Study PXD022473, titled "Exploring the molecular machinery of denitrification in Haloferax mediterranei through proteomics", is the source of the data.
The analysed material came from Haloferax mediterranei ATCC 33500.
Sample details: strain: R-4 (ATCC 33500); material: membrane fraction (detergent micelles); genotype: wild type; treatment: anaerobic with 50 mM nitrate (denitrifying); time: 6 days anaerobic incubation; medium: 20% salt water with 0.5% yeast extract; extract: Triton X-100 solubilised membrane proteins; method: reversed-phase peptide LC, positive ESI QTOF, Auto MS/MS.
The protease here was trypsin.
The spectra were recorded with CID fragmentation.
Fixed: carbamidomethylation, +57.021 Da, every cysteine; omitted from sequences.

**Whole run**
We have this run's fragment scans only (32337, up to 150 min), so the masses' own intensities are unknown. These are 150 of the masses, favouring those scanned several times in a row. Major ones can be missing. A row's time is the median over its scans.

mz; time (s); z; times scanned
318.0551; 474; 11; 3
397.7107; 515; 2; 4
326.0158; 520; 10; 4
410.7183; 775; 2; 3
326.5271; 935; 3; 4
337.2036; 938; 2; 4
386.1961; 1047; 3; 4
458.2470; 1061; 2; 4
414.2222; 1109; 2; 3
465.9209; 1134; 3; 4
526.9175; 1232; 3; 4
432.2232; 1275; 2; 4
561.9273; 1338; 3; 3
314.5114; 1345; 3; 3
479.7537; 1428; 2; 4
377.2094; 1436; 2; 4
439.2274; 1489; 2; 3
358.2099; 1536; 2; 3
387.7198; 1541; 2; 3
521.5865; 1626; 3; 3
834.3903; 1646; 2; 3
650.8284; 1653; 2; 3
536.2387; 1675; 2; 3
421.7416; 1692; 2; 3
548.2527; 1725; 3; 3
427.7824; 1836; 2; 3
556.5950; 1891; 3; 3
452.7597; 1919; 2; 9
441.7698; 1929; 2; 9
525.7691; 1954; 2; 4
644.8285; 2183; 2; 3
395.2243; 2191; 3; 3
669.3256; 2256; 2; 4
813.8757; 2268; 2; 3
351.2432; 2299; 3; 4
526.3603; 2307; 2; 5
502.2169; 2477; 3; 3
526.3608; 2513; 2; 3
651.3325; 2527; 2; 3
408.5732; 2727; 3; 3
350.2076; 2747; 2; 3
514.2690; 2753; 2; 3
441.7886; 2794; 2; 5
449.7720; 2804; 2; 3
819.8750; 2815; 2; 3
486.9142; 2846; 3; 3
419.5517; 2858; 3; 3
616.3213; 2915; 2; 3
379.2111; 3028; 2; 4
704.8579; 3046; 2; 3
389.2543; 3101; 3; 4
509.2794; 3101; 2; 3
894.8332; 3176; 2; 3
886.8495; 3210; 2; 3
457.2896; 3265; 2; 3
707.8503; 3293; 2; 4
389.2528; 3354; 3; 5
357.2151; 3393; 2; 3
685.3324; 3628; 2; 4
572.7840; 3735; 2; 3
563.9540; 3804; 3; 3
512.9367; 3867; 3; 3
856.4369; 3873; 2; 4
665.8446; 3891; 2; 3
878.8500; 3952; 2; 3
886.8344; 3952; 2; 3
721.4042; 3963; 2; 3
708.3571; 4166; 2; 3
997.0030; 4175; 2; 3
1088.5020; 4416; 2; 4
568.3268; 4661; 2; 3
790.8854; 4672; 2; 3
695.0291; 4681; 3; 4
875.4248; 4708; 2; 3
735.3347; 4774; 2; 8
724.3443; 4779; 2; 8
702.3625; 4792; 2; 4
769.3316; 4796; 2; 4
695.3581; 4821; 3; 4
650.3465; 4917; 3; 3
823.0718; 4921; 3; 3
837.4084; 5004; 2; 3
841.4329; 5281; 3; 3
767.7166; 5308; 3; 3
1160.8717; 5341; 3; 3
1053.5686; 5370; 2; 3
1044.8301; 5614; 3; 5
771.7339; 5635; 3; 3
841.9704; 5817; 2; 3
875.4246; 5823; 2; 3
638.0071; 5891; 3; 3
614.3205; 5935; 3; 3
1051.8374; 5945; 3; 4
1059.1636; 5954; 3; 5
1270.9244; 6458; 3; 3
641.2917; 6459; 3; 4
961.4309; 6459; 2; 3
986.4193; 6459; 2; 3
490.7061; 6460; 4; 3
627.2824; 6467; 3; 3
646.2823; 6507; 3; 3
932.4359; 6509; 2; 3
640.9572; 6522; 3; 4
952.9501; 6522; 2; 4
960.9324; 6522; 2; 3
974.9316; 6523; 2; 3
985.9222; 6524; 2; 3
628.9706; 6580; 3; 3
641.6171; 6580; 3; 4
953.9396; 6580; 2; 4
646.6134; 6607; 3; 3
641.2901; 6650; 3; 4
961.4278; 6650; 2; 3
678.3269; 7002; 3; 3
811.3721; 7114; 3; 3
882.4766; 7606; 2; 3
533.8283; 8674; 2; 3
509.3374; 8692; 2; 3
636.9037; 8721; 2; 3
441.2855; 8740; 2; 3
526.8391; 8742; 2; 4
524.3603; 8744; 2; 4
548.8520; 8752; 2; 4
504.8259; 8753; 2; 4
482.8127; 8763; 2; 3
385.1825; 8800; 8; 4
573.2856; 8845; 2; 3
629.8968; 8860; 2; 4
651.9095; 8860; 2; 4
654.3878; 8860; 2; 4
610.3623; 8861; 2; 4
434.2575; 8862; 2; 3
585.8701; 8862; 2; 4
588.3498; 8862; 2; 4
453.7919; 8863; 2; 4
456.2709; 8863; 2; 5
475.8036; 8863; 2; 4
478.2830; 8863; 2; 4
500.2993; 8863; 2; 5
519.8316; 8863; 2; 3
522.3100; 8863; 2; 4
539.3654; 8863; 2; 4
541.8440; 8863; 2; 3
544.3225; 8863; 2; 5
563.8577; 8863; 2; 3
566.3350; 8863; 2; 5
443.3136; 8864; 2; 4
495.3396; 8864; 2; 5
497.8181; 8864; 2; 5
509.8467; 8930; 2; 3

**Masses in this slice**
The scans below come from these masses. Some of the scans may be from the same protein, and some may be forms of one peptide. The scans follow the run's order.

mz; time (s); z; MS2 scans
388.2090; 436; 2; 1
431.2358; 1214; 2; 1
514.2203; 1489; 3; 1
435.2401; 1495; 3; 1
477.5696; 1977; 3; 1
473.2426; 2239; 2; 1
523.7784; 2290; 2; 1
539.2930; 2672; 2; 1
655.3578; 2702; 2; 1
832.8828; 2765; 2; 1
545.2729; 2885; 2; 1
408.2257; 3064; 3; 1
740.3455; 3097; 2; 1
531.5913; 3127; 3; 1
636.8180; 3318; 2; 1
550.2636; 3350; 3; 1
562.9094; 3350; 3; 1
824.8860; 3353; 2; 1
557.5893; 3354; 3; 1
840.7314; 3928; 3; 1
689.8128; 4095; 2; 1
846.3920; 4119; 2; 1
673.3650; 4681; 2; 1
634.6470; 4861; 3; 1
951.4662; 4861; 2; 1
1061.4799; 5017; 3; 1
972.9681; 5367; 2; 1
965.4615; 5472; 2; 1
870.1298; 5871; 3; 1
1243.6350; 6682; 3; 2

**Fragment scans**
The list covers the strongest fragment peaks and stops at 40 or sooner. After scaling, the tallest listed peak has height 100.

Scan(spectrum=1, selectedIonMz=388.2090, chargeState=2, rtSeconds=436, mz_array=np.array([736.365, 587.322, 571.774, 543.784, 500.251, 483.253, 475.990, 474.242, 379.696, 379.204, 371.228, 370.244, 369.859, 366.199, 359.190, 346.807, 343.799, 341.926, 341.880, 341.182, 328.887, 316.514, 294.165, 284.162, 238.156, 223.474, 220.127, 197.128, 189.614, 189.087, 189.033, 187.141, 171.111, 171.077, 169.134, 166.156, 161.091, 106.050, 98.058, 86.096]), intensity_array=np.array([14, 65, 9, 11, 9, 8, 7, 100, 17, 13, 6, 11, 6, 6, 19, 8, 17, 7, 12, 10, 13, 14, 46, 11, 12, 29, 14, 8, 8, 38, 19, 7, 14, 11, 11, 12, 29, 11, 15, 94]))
Proposed peptide: STIGNAGR (likely, 75%)
From: Large ribosomal subunit protein eL42 (rpl44E, I3R2C4), if the peptide is right
Peak annotations: 86.096: Imm-L/I, 161.091: a2, 171.077: b2-H2O, 171.111: int. IG, 189.087: b2, 284.162: b3-H2O, 294.165: y6^2, 341.182: b4-H2O, 359.190: b4, 379.204: p-H2O^2, 379.696: p-NH3^2, 474.242: y5, 587.322: y6

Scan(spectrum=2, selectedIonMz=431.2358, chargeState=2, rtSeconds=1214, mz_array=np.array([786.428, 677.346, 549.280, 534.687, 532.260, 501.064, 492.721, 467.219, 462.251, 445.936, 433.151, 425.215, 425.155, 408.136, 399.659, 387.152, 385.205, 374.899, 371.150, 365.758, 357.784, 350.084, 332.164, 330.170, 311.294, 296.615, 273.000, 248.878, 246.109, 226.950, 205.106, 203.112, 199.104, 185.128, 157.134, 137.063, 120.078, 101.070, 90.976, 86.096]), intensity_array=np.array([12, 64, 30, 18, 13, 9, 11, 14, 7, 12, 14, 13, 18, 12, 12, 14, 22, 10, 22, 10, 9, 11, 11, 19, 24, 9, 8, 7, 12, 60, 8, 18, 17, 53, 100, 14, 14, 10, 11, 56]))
Proposed peptide: ALQSDLSK (very likely, 90%)
From: Chromosome partition protein (smc, I3R420)
Peak annotations: 86.096: Imm-L/I, 101.070: Imm-Q, 157.134: a2, 185.128: b2, 330.170: y6-H2O^2, 462.251: y4, 532.260: y5-NH3, 549.280: y5, 677.346: y6

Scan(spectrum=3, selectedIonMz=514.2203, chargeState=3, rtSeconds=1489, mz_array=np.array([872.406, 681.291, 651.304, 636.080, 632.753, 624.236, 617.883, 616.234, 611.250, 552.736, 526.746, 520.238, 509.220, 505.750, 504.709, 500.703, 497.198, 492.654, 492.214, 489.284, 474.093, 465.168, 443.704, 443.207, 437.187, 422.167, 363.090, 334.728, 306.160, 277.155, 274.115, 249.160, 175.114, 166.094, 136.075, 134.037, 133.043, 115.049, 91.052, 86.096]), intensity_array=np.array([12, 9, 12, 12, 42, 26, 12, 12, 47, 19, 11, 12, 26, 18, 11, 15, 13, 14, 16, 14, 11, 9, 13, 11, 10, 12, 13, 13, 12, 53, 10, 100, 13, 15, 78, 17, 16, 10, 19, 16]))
Proposed peptide: YICSDCGK[Carbamyl]AHMR (long shot, 35%)
From: Large ribosomal subunit protein eL42 (rpl44E, I3R2C4), if the peptide is right
Peak annotations: 86.096: Imm-L/I, 133.043: Imm-C(cam), 136.075: Imm-Y, 249.160: a2, 277.155: b2, 306.160: y2, 437.187: b3, 500.703: y8-NH3^2, 509.220: y8^2, 552.736: y9^2, 624.236: y10-NH3^2, 632.753: y10^2

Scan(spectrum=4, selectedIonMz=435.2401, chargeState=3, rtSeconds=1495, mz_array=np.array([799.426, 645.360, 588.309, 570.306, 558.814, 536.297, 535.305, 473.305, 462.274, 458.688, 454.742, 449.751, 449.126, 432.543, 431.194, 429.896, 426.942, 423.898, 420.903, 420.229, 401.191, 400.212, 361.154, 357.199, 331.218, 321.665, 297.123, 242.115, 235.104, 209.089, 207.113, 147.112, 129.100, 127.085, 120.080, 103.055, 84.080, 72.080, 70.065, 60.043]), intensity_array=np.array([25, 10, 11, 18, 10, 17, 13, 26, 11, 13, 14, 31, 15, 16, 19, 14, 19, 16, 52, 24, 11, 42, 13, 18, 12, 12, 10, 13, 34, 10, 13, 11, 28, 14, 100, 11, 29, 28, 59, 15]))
Proposed peptide: FSK[Carbamyl]VPGGDKPTK (very likely, 90%)
From: Large ribosomal subunit protein eL42 (rpl44E, I3R2C4)
Peak annotations: 70.065: Imm-P, 72.080: Imm-V, 84.080: Imm-K-NH3, 120.080: Imm-F, 129.100: y1-H2O, 147.112: y1, 207.113: a2, 235.104: b2, 321.665: b6-NH3^2, 400.212: y8^2, 449.751: y9^2, 473.305: y4, 535.305: y10^2, 570.306: b11-H2O^2, 645.360: y6, 799.426: y8

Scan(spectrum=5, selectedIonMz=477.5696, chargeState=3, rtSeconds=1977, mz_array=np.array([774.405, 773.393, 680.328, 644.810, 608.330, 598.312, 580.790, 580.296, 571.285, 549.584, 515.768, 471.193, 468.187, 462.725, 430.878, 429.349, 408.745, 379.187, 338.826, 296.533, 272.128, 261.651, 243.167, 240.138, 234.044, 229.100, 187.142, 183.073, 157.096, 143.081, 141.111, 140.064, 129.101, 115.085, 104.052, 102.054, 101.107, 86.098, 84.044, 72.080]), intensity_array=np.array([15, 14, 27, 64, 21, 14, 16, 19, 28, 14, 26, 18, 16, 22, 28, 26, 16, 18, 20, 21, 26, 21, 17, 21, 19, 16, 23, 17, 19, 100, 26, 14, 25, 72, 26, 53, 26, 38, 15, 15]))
Proposed peptide: AAEEEKPAMDALR (very likely, 90%)
From: Citrate synthase (gltA, I3RAN4)
Peak annotations: 84.044: Imm-E-H2O, 86.098: Imm-L/I, 101.107: Imm-K, 102.054: Imm-E, 104.052: Imm-M, 115.085: a2, 143.081: b2, 515.768: y9^2, 571.285: y10-H2O^2, 644.810: y11^2, 680.328: y12^2, 773.393: y7

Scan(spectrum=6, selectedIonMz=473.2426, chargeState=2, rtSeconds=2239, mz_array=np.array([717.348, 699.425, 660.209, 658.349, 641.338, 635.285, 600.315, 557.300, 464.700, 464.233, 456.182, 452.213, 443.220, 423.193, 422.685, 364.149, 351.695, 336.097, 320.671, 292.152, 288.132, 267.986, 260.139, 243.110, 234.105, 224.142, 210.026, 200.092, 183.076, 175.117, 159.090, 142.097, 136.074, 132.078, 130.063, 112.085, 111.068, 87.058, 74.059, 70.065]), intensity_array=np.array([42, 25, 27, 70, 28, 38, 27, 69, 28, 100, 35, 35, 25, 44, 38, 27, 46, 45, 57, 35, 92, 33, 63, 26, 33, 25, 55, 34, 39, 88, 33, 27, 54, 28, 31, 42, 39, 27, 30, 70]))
Proposed peptide: TWTPVGER (very likely, 90%)
From: Citrate synthase (gltA, I3RAN4)
Peak annotations: 70.065: Imm-P, 74.059: a1, 159.090: Imm-W, 175.117: y1, 260.139: a2, 288.132: b2, 320.671: y6-H2O^2, 443.220: y4-NH3, 464.233: p-H2O^2, 557.300: y5, 641.338: y6-NH3, 658.349: y6

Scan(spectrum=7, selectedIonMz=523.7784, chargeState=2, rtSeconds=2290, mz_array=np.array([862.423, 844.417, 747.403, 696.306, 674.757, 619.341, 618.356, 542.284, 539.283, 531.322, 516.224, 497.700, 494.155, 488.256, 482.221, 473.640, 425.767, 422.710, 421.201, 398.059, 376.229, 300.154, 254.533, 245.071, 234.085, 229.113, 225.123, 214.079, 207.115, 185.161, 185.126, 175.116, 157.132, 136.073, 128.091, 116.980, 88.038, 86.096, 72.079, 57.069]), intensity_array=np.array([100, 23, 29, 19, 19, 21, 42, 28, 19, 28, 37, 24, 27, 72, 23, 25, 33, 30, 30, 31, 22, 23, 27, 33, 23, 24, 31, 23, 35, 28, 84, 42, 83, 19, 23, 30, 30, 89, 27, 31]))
Proposed peptide: ALDESGVLSR (near certain, 99%)
From: siroheme decarboxylase (nirH, I3R700)
Peak annotations: 72.079: Imm-V, 86.096: Imm-L/I, 88.038: Imm-D, 157.132: a2, 175.116: y1, 185.126: b2, 300.154: b3, 422.710: y8-H2O^2, 488.256: y9^2, 516.224: b5, 531.322: y5, 618.356: y6, 747.403: y7, 844.417: y8-H2O, 862.423: y8

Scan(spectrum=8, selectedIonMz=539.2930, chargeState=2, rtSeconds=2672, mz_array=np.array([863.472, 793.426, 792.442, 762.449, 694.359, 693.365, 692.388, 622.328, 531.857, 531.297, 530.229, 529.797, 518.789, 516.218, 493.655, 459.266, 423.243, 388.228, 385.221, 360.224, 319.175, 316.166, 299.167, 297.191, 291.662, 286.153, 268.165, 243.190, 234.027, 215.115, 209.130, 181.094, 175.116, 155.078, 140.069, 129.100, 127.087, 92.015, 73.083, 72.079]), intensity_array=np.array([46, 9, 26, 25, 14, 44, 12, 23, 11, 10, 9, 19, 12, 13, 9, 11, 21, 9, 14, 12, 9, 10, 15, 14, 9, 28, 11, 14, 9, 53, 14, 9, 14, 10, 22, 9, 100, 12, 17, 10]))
Proposed peptide: none found

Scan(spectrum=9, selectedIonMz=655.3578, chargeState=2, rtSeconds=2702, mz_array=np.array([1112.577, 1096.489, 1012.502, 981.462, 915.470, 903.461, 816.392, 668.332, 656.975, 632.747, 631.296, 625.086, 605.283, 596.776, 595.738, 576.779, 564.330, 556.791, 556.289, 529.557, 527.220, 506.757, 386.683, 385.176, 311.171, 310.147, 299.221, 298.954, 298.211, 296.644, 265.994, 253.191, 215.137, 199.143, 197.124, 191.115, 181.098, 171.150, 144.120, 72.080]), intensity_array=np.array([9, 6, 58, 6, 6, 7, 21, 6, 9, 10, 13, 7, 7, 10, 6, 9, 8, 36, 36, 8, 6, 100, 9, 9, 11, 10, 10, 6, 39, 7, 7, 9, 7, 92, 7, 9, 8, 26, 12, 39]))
Proposed peptide: VVVPVANPETER (very likely, 90%)
From: Amino acid permease (cat1, I3R0Q2)
Peak annotations: 72.080: Imm-V, 171.150: a2, 199.143: b2, 298.211: b3, 506.757: y9^2, 556.289: y10^2, 556.791: y10^2 13C, 631.296: y5, 816.392: y7, 1012.502: y9

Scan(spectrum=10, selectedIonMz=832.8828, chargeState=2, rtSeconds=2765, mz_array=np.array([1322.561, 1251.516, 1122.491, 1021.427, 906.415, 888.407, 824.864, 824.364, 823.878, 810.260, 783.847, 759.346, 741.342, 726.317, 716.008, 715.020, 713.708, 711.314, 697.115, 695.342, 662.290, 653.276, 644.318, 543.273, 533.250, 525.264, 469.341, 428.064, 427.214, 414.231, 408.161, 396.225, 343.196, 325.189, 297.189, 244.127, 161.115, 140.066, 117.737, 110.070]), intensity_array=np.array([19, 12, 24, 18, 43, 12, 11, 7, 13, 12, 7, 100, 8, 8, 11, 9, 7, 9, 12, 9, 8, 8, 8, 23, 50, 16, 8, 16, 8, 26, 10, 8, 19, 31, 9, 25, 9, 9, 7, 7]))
Proposed peptide: AATVAETDFPEPM[Oxidation]NR (near certain, 99%)
From: (2Fe-2S)-binding protein (fdx, I3R5R2)
Peak annotations: 244.127: b3, 325.189: b4-H2O, 343.196: b4, 396.225: b5-H2O, 414.231: b5, 525.264: b6-H2O, 533.250: y4, 543.273: b6, 644.318: b7, 653.276: y11-NH3^2, 662.290: y5, 695.342: y6-CH4SO, 711.314: y12^2, 741.342: b8-H2O, 759.346: b8, 823.878: p-H2O^2, 824.364: p-NH3^2, 824.864: p-NH3^2 13C, 888.407: b9-H2O, 906.415: b9, 1021.427: y8, 1122.491: y9, 1251.516: y10, 1322.561: y11

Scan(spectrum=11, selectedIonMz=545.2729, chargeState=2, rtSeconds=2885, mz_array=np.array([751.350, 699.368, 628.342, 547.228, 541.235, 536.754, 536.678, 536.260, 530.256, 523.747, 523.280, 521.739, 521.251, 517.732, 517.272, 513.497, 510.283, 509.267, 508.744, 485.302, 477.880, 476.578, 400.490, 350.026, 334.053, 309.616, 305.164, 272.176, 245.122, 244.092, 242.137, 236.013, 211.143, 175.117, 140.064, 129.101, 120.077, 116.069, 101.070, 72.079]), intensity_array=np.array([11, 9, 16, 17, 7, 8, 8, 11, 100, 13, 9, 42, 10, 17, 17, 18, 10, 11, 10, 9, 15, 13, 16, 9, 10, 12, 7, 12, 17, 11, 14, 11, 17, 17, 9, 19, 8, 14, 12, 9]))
Proposed peptide: GDAFANEIPR (likely, 75%)
From: Potassium transporter TrkA (HFX_2632, I3R7V0), if the peptide is right
Peak annotations: 175.117: y1, 244.092: b3, 272.176: y2, 536.260: p-H2O^2, 536.754: p-NH3^2, 628.342: y5, 699.368: y6

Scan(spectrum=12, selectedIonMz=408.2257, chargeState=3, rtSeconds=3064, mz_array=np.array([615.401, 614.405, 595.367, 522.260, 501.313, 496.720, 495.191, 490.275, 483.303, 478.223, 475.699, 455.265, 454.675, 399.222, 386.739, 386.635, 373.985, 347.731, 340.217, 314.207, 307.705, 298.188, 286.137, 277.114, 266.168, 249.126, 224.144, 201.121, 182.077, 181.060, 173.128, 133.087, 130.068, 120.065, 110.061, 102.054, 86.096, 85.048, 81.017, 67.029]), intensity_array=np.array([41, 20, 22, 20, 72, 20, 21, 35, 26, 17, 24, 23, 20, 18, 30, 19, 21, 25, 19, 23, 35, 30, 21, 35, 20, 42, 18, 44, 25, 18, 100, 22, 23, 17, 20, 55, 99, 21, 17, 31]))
Proposed peptide: no confident match

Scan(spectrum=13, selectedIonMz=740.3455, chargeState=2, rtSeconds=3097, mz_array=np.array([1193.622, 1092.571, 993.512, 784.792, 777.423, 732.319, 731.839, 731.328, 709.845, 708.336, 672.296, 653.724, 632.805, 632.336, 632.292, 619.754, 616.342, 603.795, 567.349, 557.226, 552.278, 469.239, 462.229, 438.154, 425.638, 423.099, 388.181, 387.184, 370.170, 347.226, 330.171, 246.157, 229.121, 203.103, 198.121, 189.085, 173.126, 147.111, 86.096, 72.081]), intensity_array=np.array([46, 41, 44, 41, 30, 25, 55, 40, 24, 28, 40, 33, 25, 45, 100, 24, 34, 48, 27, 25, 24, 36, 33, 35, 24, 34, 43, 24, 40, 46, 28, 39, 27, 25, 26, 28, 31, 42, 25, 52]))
Proposed peptide: unidentified

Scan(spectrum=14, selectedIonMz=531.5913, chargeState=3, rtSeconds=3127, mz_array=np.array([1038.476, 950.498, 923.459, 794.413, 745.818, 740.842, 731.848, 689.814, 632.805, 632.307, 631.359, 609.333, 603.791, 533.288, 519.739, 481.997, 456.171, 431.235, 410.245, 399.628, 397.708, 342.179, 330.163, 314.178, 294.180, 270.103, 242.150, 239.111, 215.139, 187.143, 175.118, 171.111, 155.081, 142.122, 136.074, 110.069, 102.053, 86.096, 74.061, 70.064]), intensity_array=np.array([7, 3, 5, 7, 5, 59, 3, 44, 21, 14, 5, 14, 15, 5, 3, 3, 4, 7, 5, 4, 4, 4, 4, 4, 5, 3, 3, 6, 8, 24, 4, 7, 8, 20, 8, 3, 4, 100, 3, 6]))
Proposed peptide: ITDGPADEYVTHFK (near certain, 99%)
From: (2Fe-2S)-binding protein (fdx, I3R5R2)
Peak annotations: 70.064: Imm-P, 74.061: y1^2, 86.096: Imm-L/I, 102.053: Imm-E, 110.069: Imm-H, 136.074: Imm-Y, 155.081: int. GP, 187.143: a2, 215.139: b2, 239.111: int. TH, 294.180: y2, 330.163: b3, 397.708: y6^2, 431.235: y3, 519.739: y8^2, 603.791: y10^2, 631.359: y5, 632.307: y11^2, 632.805: y11^2 13C, 689.814: y12^2, 794.413: y6, 923.459: y7, 1038.476: y8

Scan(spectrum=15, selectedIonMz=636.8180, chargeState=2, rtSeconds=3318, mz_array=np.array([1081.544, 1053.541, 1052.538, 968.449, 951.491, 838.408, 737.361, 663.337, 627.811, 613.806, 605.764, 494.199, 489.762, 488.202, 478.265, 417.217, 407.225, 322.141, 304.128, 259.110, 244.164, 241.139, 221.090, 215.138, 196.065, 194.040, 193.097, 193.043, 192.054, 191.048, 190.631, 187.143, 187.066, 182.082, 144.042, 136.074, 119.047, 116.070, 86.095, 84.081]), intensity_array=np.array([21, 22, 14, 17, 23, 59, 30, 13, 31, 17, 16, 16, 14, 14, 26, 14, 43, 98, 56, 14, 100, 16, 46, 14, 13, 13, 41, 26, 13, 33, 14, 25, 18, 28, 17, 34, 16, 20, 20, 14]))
Proposed peptide: GYTLTCVAYPK (near certain, 99%)
From: (2Fe-2S)-binding protein (fdx, I3R5R2)
Peak annotations: 84.081: Imm-K-NH3, 86.095: Imm-L/I, 136.074: Imm-Y, 187.143: int. TL-CO, 193.097: a2, 215.138: int. TL, 221.090: b2, 244.164: y2, 304.128: b3-H2O, 322.141: b3, 407.225: y3, 478.265: y4, 627.811: p-H2O^2, 737.361: y6, 838.408: y7, 951.491: y8, 1052.538: y9

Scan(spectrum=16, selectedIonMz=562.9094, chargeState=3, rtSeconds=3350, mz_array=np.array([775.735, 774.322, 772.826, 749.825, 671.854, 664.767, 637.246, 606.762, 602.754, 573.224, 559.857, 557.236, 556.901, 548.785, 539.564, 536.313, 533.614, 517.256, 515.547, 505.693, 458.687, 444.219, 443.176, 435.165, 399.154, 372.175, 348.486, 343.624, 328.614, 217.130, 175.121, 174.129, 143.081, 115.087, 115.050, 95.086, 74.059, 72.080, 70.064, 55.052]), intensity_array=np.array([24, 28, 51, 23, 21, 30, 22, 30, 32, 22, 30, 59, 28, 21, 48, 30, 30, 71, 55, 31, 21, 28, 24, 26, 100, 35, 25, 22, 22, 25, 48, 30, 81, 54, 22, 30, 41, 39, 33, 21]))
Proposed peptide: AATVAETDFPEPMNR plus a calcium ion in place of two protons (+37.947 Da), site not determined (toss-up, 40%)
From: (2Fe-2S)-binding protein (fdx, I3R5R2), if the peptide is right
Peak annotations: 70.064: Imm-P, 72.080: Imm-V, 74.059: Imm-T, 115.087: a2, 143.081: b2, 175.121: y1, 372.175: y6^2, 515.547: y13^3, 517.256: y4, 556.901: p-H2O^3, 557.236: p-NH3^3, 637.246: y10^2, 772.826: y13^2

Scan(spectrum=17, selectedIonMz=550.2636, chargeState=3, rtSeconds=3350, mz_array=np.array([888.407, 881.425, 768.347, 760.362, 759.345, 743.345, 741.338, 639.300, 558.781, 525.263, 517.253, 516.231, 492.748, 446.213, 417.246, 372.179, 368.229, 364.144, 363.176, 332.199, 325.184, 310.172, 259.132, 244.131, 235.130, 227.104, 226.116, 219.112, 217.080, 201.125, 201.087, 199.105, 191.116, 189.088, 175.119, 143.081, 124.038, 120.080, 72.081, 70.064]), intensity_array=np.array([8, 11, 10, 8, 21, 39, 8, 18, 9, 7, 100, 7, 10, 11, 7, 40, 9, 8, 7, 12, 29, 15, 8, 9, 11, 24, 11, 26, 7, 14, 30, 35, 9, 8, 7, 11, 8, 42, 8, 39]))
Proposed peptide: AATVAETDFPEPMNR (very likely, 90%)
From: (2Fe-2S)-binding protein (fdx, I3R5R2)
Peak annotations: 70.064: Imm-P, 72.081: Imm-V, 120.080: Imm-F, 143.081: b2, 175.119: y1, 189.088: int. TD-CO, 199.105: int. PE-CO, 201.087: int. AE, 201.125: int. TV, 217.080: int. TD, 226.116: b3-H2O, 227.104: int. PE, 244.131: b3, 259.132: y4^2, 325.184: b4-H2O, 363.176: y6-H2O^2, 372.179: y6^2, 517.253: y4, 525.263: b6-H2O, 741.338: b8-H2O, 743.345: y6, 759.345: b8, 888.407: b9-H2O

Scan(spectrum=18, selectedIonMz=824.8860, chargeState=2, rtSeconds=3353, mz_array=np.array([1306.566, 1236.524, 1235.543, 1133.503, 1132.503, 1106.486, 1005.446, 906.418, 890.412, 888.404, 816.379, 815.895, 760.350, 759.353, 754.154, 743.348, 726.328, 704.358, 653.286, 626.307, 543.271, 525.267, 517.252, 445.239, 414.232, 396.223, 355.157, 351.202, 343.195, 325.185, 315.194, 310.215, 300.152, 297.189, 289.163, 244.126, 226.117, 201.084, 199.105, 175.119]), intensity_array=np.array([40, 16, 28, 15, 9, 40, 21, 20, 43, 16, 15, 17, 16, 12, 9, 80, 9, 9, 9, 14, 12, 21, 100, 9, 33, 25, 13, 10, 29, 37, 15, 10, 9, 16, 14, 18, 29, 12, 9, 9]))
The same neutral mass as scan 17, in a different charge state and at about the same time. Recurring here: scan 17's b3, b8, y1, y4 and y6.
Proposed peptide: AATVAETDFPEPMNR (near certain, 99%)
From: (2Fe-2S)-binding protein (fdx, I3R5R2)
Peak annotations: 175.119: y1, 201.084: int. AE, 226.117: b3-H2O, 244.126: b3, 289.163: y2, 300.152: int. VAE, 325.185: b4-H2O, 343.195: b4, 396.223: b5-H2O, 414.232: b5, 517.252: y4, 525.267: b6-H2O, 543.271: b6, 626.307: b7-H2O, 726.328: y6-NH3, 743.348: y6, 759.353: b8, 816.379: p-NH3^2, 888.404: b9-H2O, 890.412: y7, 906.418: b9, 1005.446: y8, 1106.486: y9, 1132.503: b11, 1235.543: y10, 1306.566: y11

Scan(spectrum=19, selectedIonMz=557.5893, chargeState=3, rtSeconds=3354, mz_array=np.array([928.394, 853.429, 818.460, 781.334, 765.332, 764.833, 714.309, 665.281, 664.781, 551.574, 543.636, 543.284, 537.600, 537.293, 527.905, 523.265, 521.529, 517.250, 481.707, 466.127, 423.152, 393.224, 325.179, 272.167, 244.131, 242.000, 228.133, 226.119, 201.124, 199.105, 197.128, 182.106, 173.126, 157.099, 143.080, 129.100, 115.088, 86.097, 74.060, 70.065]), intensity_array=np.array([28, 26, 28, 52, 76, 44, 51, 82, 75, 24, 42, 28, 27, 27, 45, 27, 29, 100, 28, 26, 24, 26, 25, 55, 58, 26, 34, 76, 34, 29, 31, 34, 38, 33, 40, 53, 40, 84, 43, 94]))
Compared with scan 17, the neutral mass is about 21.98 Da heavier. Recurring here: that scan's b2 and y4. Shifted by that mass: scan 17's b8 to 781.334.
Proposed peptide: AATVAETDFPEPMNR with a sodium ion in place of a proton (+21.982 Da) (unlocalised) (very likely, 90%)
From: (2Fe-2S)-binding protein (fdx, I3R5R2)
Peak annotations: 70.065: Imm-P, 74.060: Imm-T, 143.080: b2, 226.119: b3-H2O, 517.250: y4, 551.574: p-H2O^3, 664.781: y11^2, 665.281: y11^2 13C, 714.309: y12^2, 764.833: y13^2, 765.332: y13^2 13C, 781.334: b8, 928.394: b9

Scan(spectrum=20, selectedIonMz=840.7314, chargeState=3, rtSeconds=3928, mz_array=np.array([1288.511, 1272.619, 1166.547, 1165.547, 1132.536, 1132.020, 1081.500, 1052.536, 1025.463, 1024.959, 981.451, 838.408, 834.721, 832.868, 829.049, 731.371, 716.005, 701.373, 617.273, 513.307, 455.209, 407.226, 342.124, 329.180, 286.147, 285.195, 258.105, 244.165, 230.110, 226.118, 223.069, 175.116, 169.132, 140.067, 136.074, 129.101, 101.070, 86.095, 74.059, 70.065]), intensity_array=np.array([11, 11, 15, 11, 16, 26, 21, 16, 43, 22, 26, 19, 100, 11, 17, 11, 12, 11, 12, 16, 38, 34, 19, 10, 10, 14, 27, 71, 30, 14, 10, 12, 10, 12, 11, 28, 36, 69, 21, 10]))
Compared with scan 15, the neutral mass is about 1247.55 Da heavier. The peaks in common include that scan's y2, y3, y7 and y9.
Proposed peptide: QETLSGEEMDKGYTLTCVAYPK (very likely, 90%)
From: (2Fe-2S)-binding protein (fdx, I3R5R2)
Peak annotations: 70.065: Imm-P, 74.059: y1^2, 86.095: Imm-L/I, 101.070: a1, 129.101: y1-H2O, 136.074: Imm-Y, 230.110: a2, 244.165: y2, 258.105: b2, 342.124: b3-NH3, 407.226: y3, 455.209: b4-NH3, 832.868: b15-H2O^2, 834.721: p-H2O^3, 838.408: y7, 981.451: y17^2, 1024.959: y18^2, 1025.463: y18^2 13C, 1052.536: y9, 1081.500: y19^2, 1132.020: y20^2, 1272.619: y11, 1288.511: b12-NH3

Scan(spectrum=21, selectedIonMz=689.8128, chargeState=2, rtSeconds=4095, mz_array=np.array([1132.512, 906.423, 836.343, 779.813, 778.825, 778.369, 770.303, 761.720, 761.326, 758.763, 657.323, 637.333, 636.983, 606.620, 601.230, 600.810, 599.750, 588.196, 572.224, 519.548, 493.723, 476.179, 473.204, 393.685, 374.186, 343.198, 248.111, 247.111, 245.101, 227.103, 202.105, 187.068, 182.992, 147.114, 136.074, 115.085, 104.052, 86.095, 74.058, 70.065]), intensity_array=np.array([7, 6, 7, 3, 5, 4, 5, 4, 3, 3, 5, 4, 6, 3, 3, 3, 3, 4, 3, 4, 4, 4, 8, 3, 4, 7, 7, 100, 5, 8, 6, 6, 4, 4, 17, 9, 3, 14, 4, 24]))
Compared with scan 18, the neutral mass is about 270.15 Da lighter. The peaks in common include scan 18's b4, b9 and b11. Moved by the same mass: that scan's y4 to 247.111 (y2 here), y6 to 473.204 (y4 here), y9 to 836.343 (y7 here).
Proposed peptide: AATVAETDFPEPM (toss-up, 55%)
From: (2Fe-2S)-binding protein (fdx, I3R5R2), if the peptide is right
Peak annotations: 70.065: Imm-P, 104.052: Imm-M, 115.085: a2, 227.103: int. PE, 247.111: y2, 343.198: b4, 473.204: y4, 836.343: y7, 906.423: b9, 1132.512: b11

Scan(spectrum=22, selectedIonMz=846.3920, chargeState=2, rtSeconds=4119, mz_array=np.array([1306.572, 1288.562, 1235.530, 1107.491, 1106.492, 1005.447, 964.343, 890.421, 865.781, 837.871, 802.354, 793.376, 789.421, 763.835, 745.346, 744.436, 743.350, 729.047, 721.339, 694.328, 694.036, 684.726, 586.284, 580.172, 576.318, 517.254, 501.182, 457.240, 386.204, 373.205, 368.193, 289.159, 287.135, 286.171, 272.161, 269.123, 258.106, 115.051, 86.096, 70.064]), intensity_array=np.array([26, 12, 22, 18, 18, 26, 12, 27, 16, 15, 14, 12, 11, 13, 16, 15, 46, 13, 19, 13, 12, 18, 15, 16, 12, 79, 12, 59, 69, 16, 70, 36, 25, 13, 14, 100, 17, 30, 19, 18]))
Relative to scan 17, this peptide measures about 43.00 Da heavier. Shared peaks include that scan's y4 and y6. Moved by the same mass: that scan's b3 to 287.135, b8 to 802.354.
Proposed peptide: [Carbamyl]-AATVAETDFPEPMNR (very likely, 90%)
From: (2Fe-2S)-binding protein (fdx, I3R5R2)
Peak annotations: 70.064: Imm-P, 115.051: b1, 269.123: b3-H2O, 272.161: int. ATV, 287.135: b3, 289.159: y2, 368.193: b4-H2O, 386.204: b4, 457.240: b5, 517.254: y4, 586.284: b6, 694.328: y12-H2O^2, 743.350: y6, 745.346: y13-NH3^2, 802.354: b8, 837.871: p-NH3^2, 890.421: y7, 1005.447: y8, 1106.492: y9, 1107.491: y9 13C, 1235.530: y10, 1288.562: y11-H2O, 1306.572: y11

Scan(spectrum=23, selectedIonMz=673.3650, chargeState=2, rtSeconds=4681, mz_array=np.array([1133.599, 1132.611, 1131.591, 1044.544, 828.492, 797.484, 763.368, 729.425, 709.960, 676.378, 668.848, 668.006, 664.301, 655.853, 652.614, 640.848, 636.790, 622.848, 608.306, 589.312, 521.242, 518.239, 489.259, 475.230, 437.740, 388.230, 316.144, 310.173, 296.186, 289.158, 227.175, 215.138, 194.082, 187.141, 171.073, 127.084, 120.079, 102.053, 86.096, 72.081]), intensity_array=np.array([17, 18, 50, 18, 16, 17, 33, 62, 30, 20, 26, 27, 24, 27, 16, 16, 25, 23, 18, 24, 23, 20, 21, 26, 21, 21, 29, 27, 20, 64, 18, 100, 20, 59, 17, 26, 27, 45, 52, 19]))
Proposed peptide: TLSTDVVELVGGR (very likely, 90%)
From: Potassium transporter TrkA (HFX_2632, I3R7V0)
Peak annotations: 72.081: Imm-V, 86.096: Imm-L/I, 102.053: Imm-E, 187.141: a2, 215.138: b2, 289.158: y3, 388.230: y4, 518.239: b5, 622.848: y12^2, 729.425: y7, 828.492: y8, 1131.591: y11

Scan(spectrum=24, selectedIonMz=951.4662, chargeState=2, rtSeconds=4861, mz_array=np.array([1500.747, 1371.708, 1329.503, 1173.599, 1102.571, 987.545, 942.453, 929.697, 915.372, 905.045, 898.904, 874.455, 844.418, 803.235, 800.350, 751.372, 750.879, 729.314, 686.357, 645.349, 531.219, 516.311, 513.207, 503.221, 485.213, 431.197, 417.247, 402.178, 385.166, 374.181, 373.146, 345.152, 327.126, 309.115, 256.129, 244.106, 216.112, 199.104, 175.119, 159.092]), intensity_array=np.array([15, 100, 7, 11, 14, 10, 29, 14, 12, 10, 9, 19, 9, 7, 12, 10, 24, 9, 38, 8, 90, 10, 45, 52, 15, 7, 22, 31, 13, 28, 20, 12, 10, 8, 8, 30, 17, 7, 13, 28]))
Proposed peptide: GTGWEPTADITQEVLER (near certain, 99%)
From: (2Fe-2S)-binding protein (fdx, I3R5R2)
Peak annotations: 159.092: Imm-W, 175.119: y1, 216.112: int. GW-CO, 244.106: int. GW, 345.152: int. TGW, 373.146: int. GWE, 374.181: a4, 402.178: b4, 417.247: y3, 503.221: a5, 513.207: b5-H2O, 516.311: y4, 531.219: b5, 645.349: y5, 686.357: y12^2, 729.314: b7, 750.879: y13^2, 800.350: b8, 874.455: y7, 915.372: b9, 942.453: p-H2O^2, 987.545: y8, 1102.571: y9, 1173.599: y10, 1371.708: y12, 1500.747: y13

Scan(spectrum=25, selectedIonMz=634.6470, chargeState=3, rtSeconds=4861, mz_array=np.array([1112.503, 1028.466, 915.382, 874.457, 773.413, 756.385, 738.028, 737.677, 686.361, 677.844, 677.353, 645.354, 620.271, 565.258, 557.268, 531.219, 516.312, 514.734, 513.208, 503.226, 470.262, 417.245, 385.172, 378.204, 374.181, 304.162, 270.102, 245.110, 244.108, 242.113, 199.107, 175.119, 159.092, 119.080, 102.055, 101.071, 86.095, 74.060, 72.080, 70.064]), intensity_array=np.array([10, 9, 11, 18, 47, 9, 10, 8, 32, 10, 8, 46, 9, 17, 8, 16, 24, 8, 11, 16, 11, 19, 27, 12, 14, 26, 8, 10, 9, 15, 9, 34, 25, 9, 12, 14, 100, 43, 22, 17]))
Same neutral mass as scan 24, in a different charge state and at about the same time. Recurring here: scan 24's b5, b9, y1, y3, y4, y5, y7 and y12^2.
Proposed peptide: GTGWEPTADITQEVLER (near certain, 99%)
From: (2Fe-2S)-binding protein (fdx, I3R5R2)
Peak annotations: 70.064: Imm-P, 72.080: Imm-V, 74.060: Imm-T, 86.095: Imm-L/I, 101.071: Imm-Q, 102.055: Imm-E, 159.092: Imm-W, 175.119: y1, 199.107: int. PT, 244.108: int. GW, 304.162: y2, 378.204: y6-H2O^2, 385.172: int. PTAD, 417.245: y3, 470.262: int. QEVL, 503.226: a5, 513.208: b5-H2O, 516.312: y4, 531.219: b5, 645.354: y5, 677.353: y12-H2O^2, 677.844: y12-NH3^2, 686.361: y12^2, 756.385: y6-NH3, 773.413: y6, 874.457: y7, 915.382: b9, 1028.466: b10

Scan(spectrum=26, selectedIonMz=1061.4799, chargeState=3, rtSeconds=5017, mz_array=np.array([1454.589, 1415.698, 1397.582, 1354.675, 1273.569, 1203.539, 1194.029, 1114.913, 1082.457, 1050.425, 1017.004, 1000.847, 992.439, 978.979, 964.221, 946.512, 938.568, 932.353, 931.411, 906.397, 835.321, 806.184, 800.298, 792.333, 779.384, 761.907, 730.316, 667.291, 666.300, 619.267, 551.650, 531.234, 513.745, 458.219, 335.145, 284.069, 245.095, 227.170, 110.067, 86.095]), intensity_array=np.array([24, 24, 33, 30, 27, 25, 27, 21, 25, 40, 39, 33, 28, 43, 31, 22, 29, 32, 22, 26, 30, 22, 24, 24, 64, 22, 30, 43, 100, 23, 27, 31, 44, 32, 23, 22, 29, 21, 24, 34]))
Proposed peptide: QGETIELASNETVLDQGEDAGMDLPYACR (very likely, 90%)
From: (2Fe-2S)-binding protein (fdx, I3R5R2)
Peak annotations: 86.095: Imm-L/I, 335.145: y2, 666.300: y5, 779.384: y6, 1082.457: y9, 1273.569: b12, 1354.675: b13-H2O, 1397.582: y12, 1454.589: y13

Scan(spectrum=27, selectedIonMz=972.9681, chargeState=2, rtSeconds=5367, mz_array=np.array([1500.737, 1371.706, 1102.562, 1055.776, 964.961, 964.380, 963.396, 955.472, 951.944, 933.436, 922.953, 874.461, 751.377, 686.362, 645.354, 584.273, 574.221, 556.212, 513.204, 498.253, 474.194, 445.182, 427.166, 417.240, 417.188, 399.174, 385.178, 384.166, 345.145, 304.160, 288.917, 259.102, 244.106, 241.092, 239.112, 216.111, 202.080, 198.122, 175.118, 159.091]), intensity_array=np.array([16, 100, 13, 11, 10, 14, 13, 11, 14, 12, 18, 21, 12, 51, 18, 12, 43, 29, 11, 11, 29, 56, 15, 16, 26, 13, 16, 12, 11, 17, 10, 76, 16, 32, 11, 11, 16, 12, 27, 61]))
Against scan 25, this peptide measures about 43.00 Da heavier. Shared peaks include that scan's y1, y2, y3, y5, y7 and y12^2. Moved by the same mass: that scan's b5 to 574.221.
Proposed peptide: [Carbamyl]-GTGWEPTADITQEVLER (very likely, 85%)
From: (2Fe-2S)-binding protein (fdx, I3R5R2)
Peak annotations: 159.091: Imm-W, 175.118: y1, 202.080: b2, 216.111: int. GW-CO, 241.092: b3-H2O, 244.106: int. GW, 259.102: b3, 304.160: y2, 417.188: a4, 417.240: y3, 427.166: b4-H2O, 445.182: b4, 474.194: int. TGWE, 498.253: int. PTADI, 556.212: b5-H2O, 574.221: b5, 645.354: y5, 686.362: y12^2, 874.461: y7, 922.953: y16^2, 1102.562: y9, 1371.706: y12, 1500.737: y13

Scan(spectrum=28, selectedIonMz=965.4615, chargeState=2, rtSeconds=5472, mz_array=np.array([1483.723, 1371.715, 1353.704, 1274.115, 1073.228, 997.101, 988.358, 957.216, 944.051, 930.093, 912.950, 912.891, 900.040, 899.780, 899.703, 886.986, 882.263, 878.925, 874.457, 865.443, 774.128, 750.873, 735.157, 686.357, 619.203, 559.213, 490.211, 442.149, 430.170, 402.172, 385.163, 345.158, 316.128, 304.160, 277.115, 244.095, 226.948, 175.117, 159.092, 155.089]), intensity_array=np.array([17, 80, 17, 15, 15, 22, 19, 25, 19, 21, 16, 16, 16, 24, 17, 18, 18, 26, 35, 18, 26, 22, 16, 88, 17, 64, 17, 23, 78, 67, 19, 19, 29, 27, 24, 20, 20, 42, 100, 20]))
Proposed peptide: [Formyl]-GTGWEPTADITQEVLER (toss-up, 40%)
From: (2Fe-2S)-binding protein (fdx, I3R5R2), if the peptide is right
Peak annotations: 159.092: Imm-W, 175.117: y1, 244.095: b3, 304.160: y2, 316.128: int. WE, 430.170: b4, 559.213: b5, 686.357: y12^2, 750.873: y13^2, 874.457: y7, 1353.704: y12-H2O, 1371.715: y12, 1483.723: y13-NH3

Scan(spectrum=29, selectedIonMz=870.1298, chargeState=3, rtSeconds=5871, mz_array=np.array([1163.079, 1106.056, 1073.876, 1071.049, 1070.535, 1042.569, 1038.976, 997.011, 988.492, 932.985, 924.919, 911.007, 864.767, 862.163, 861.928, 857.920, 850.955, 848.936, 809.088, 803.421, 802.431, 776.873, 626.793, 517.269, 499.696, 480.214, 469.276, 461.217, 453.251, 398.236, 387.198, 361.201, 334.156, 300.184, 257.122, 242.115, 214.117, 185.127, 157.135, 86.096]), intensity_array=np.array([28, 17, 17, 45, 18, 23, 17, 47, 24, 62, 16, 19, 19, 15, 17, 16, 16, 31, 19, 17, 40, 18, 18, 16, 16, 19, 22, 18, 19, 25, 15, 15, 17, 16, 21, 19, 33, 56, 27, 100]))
Proposed peptide: AIVNAFQGGFPVVEHPFEPAAAALR (very likely, 90%)
From: siroheme decarboxylase (nirH, I3R700)
Peak annotations: 86.096: Imm-L/I, 157.135: a2, 185.127: b2, 214.117: int. VN, 398.236: b4, 469.276: b5, 802.431: y15^2, 932.985: y18^2, 988.492: b10-NH3, 997.011: y19^2, 1042.569: y10, 1070.535: y20^2, 1106.056: y21^2, 1163.079: y22^2

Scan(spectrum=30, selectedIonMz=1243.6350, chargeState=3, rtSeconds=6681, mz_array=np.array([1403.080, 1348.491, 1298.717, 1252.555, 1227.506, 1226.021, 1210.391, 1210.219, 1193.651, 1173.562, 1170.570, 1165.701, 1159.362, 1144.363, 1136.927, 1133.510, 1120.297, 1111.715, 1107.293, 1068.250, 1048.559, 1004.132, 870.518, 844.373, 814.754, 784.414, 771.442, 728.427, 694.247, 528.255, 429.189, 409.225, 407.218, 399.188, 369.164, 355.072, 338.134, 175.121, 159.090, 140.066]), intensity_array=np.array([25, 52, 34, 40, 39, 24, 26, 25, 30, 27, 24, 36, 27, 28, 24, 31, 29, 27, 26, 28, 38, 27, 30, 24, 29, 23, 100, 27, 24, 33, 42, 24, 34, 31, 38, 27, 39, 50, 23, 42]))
Proposed peptide: unidentified

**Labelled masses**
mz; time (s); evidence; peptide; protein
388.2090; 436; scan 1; STIGNAGR (uncertain); rpl44E, if the peptide is right
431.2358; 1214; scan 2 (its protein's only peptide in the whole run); ALQSDLSK; smc (rests on one peptide)
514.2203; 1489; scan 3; YICSDCGK[Carbamyl]AHMR (only a guess); rpl44E, if the peptide is right
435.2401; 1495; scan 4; FSK[Carbamyl]VPGGDKPTK; rpl44E
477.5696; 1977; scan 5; AAEEEKPAMDALR; gltA
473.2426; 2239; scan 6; TWTPVGER; gltA
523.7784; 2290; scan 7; ALDESGVLSR; nirH
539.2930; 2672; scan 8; not assigned; -
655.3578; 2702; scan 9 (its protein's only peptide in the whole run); VVVPVANPETER; cat1 (rests on one peptide)
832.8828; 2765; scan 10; AATVAETDFPEPM[Oxidation]NR; fdx
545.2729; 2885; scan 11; GDAFANEIPR (uncertain); Potassium transporter TrkA (I3R7V0), if the peptide is right
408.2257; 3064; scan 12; not assigned; -
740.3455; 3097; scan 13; not assigned; -
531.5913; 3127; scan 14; ITDGPADEYVTHFK; fdx
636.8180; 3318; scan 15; GYTLTCVAYPK; fdx
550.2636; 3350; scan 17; AATVAETDFPEPMNR; fdx
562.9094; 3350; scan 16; AATVAETDFPEPMNR, carrying a calcium ion in place of two protons (+37.947 Da) at an undetermined site (only a guess); fdx, if the peptide is right
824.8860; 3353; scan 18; AATVAETDFPEPMNR; fdx
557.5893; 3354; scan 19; AATVAETDFPEPMNR and a sodium ion in place of a proton (+21.982 Da), position not fixed by the fragments; fdx
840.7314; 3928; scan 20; QETLSGEEMDKGYTLTCVAYPK; fdx
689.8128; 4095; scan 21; AATVAETDFPEPM (uncertain); fdx, if the peptide is right
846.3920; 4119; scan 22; [Carbamyl]-AATVAETDFPEPMNR; fdx
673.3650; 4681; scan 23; TLSTDVVELVGGR; Potassium transporter TrkA (I3R7V0)
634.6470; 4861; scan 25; GTGWEPTADITQEVLER; fdx
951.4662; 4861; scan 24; GTGWEPTADITQEVLER; fdx
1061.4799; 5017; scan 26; QGETIELASNETVLDQGEDAGMDLPYACR; fdx
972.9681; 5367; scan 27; [Carbamyl]-GTGWEPTADITQEVLER; fdx
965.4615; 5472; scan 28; [Formyl]-GTGWEPTADITQEVLER (only a guess); fdx, if the peptide is right
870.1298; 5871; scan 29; AIVNAFQGGFPVVEHPFEPAAAALR; nirH
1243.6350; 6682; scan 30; not assigned; -

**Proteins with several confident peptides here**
- Scans 5 and 6: 2 peptides of Citrate synthase (gltA, I3RAN4). These scans cover residues 88-100 and 370-377 of its 377 residues.
- Scans 7 and 29: 2 peptides of siroheme decarboxylase (nirH, I3R700). These scans cover residues 14-38 and 55-64 of its 353 residues.
- Scans 10, 14, 15, 17, 18, 19, 20, 22, 24, 25, 26 and 27: 6 peptides of (2Fe-2S)-binding protein (fdx, I3R5R2). These scans cover residues 27-43, 45-59, 109-137 and 148-183 of its 194 residues. Scans 16, 21 and 28 may belong here too.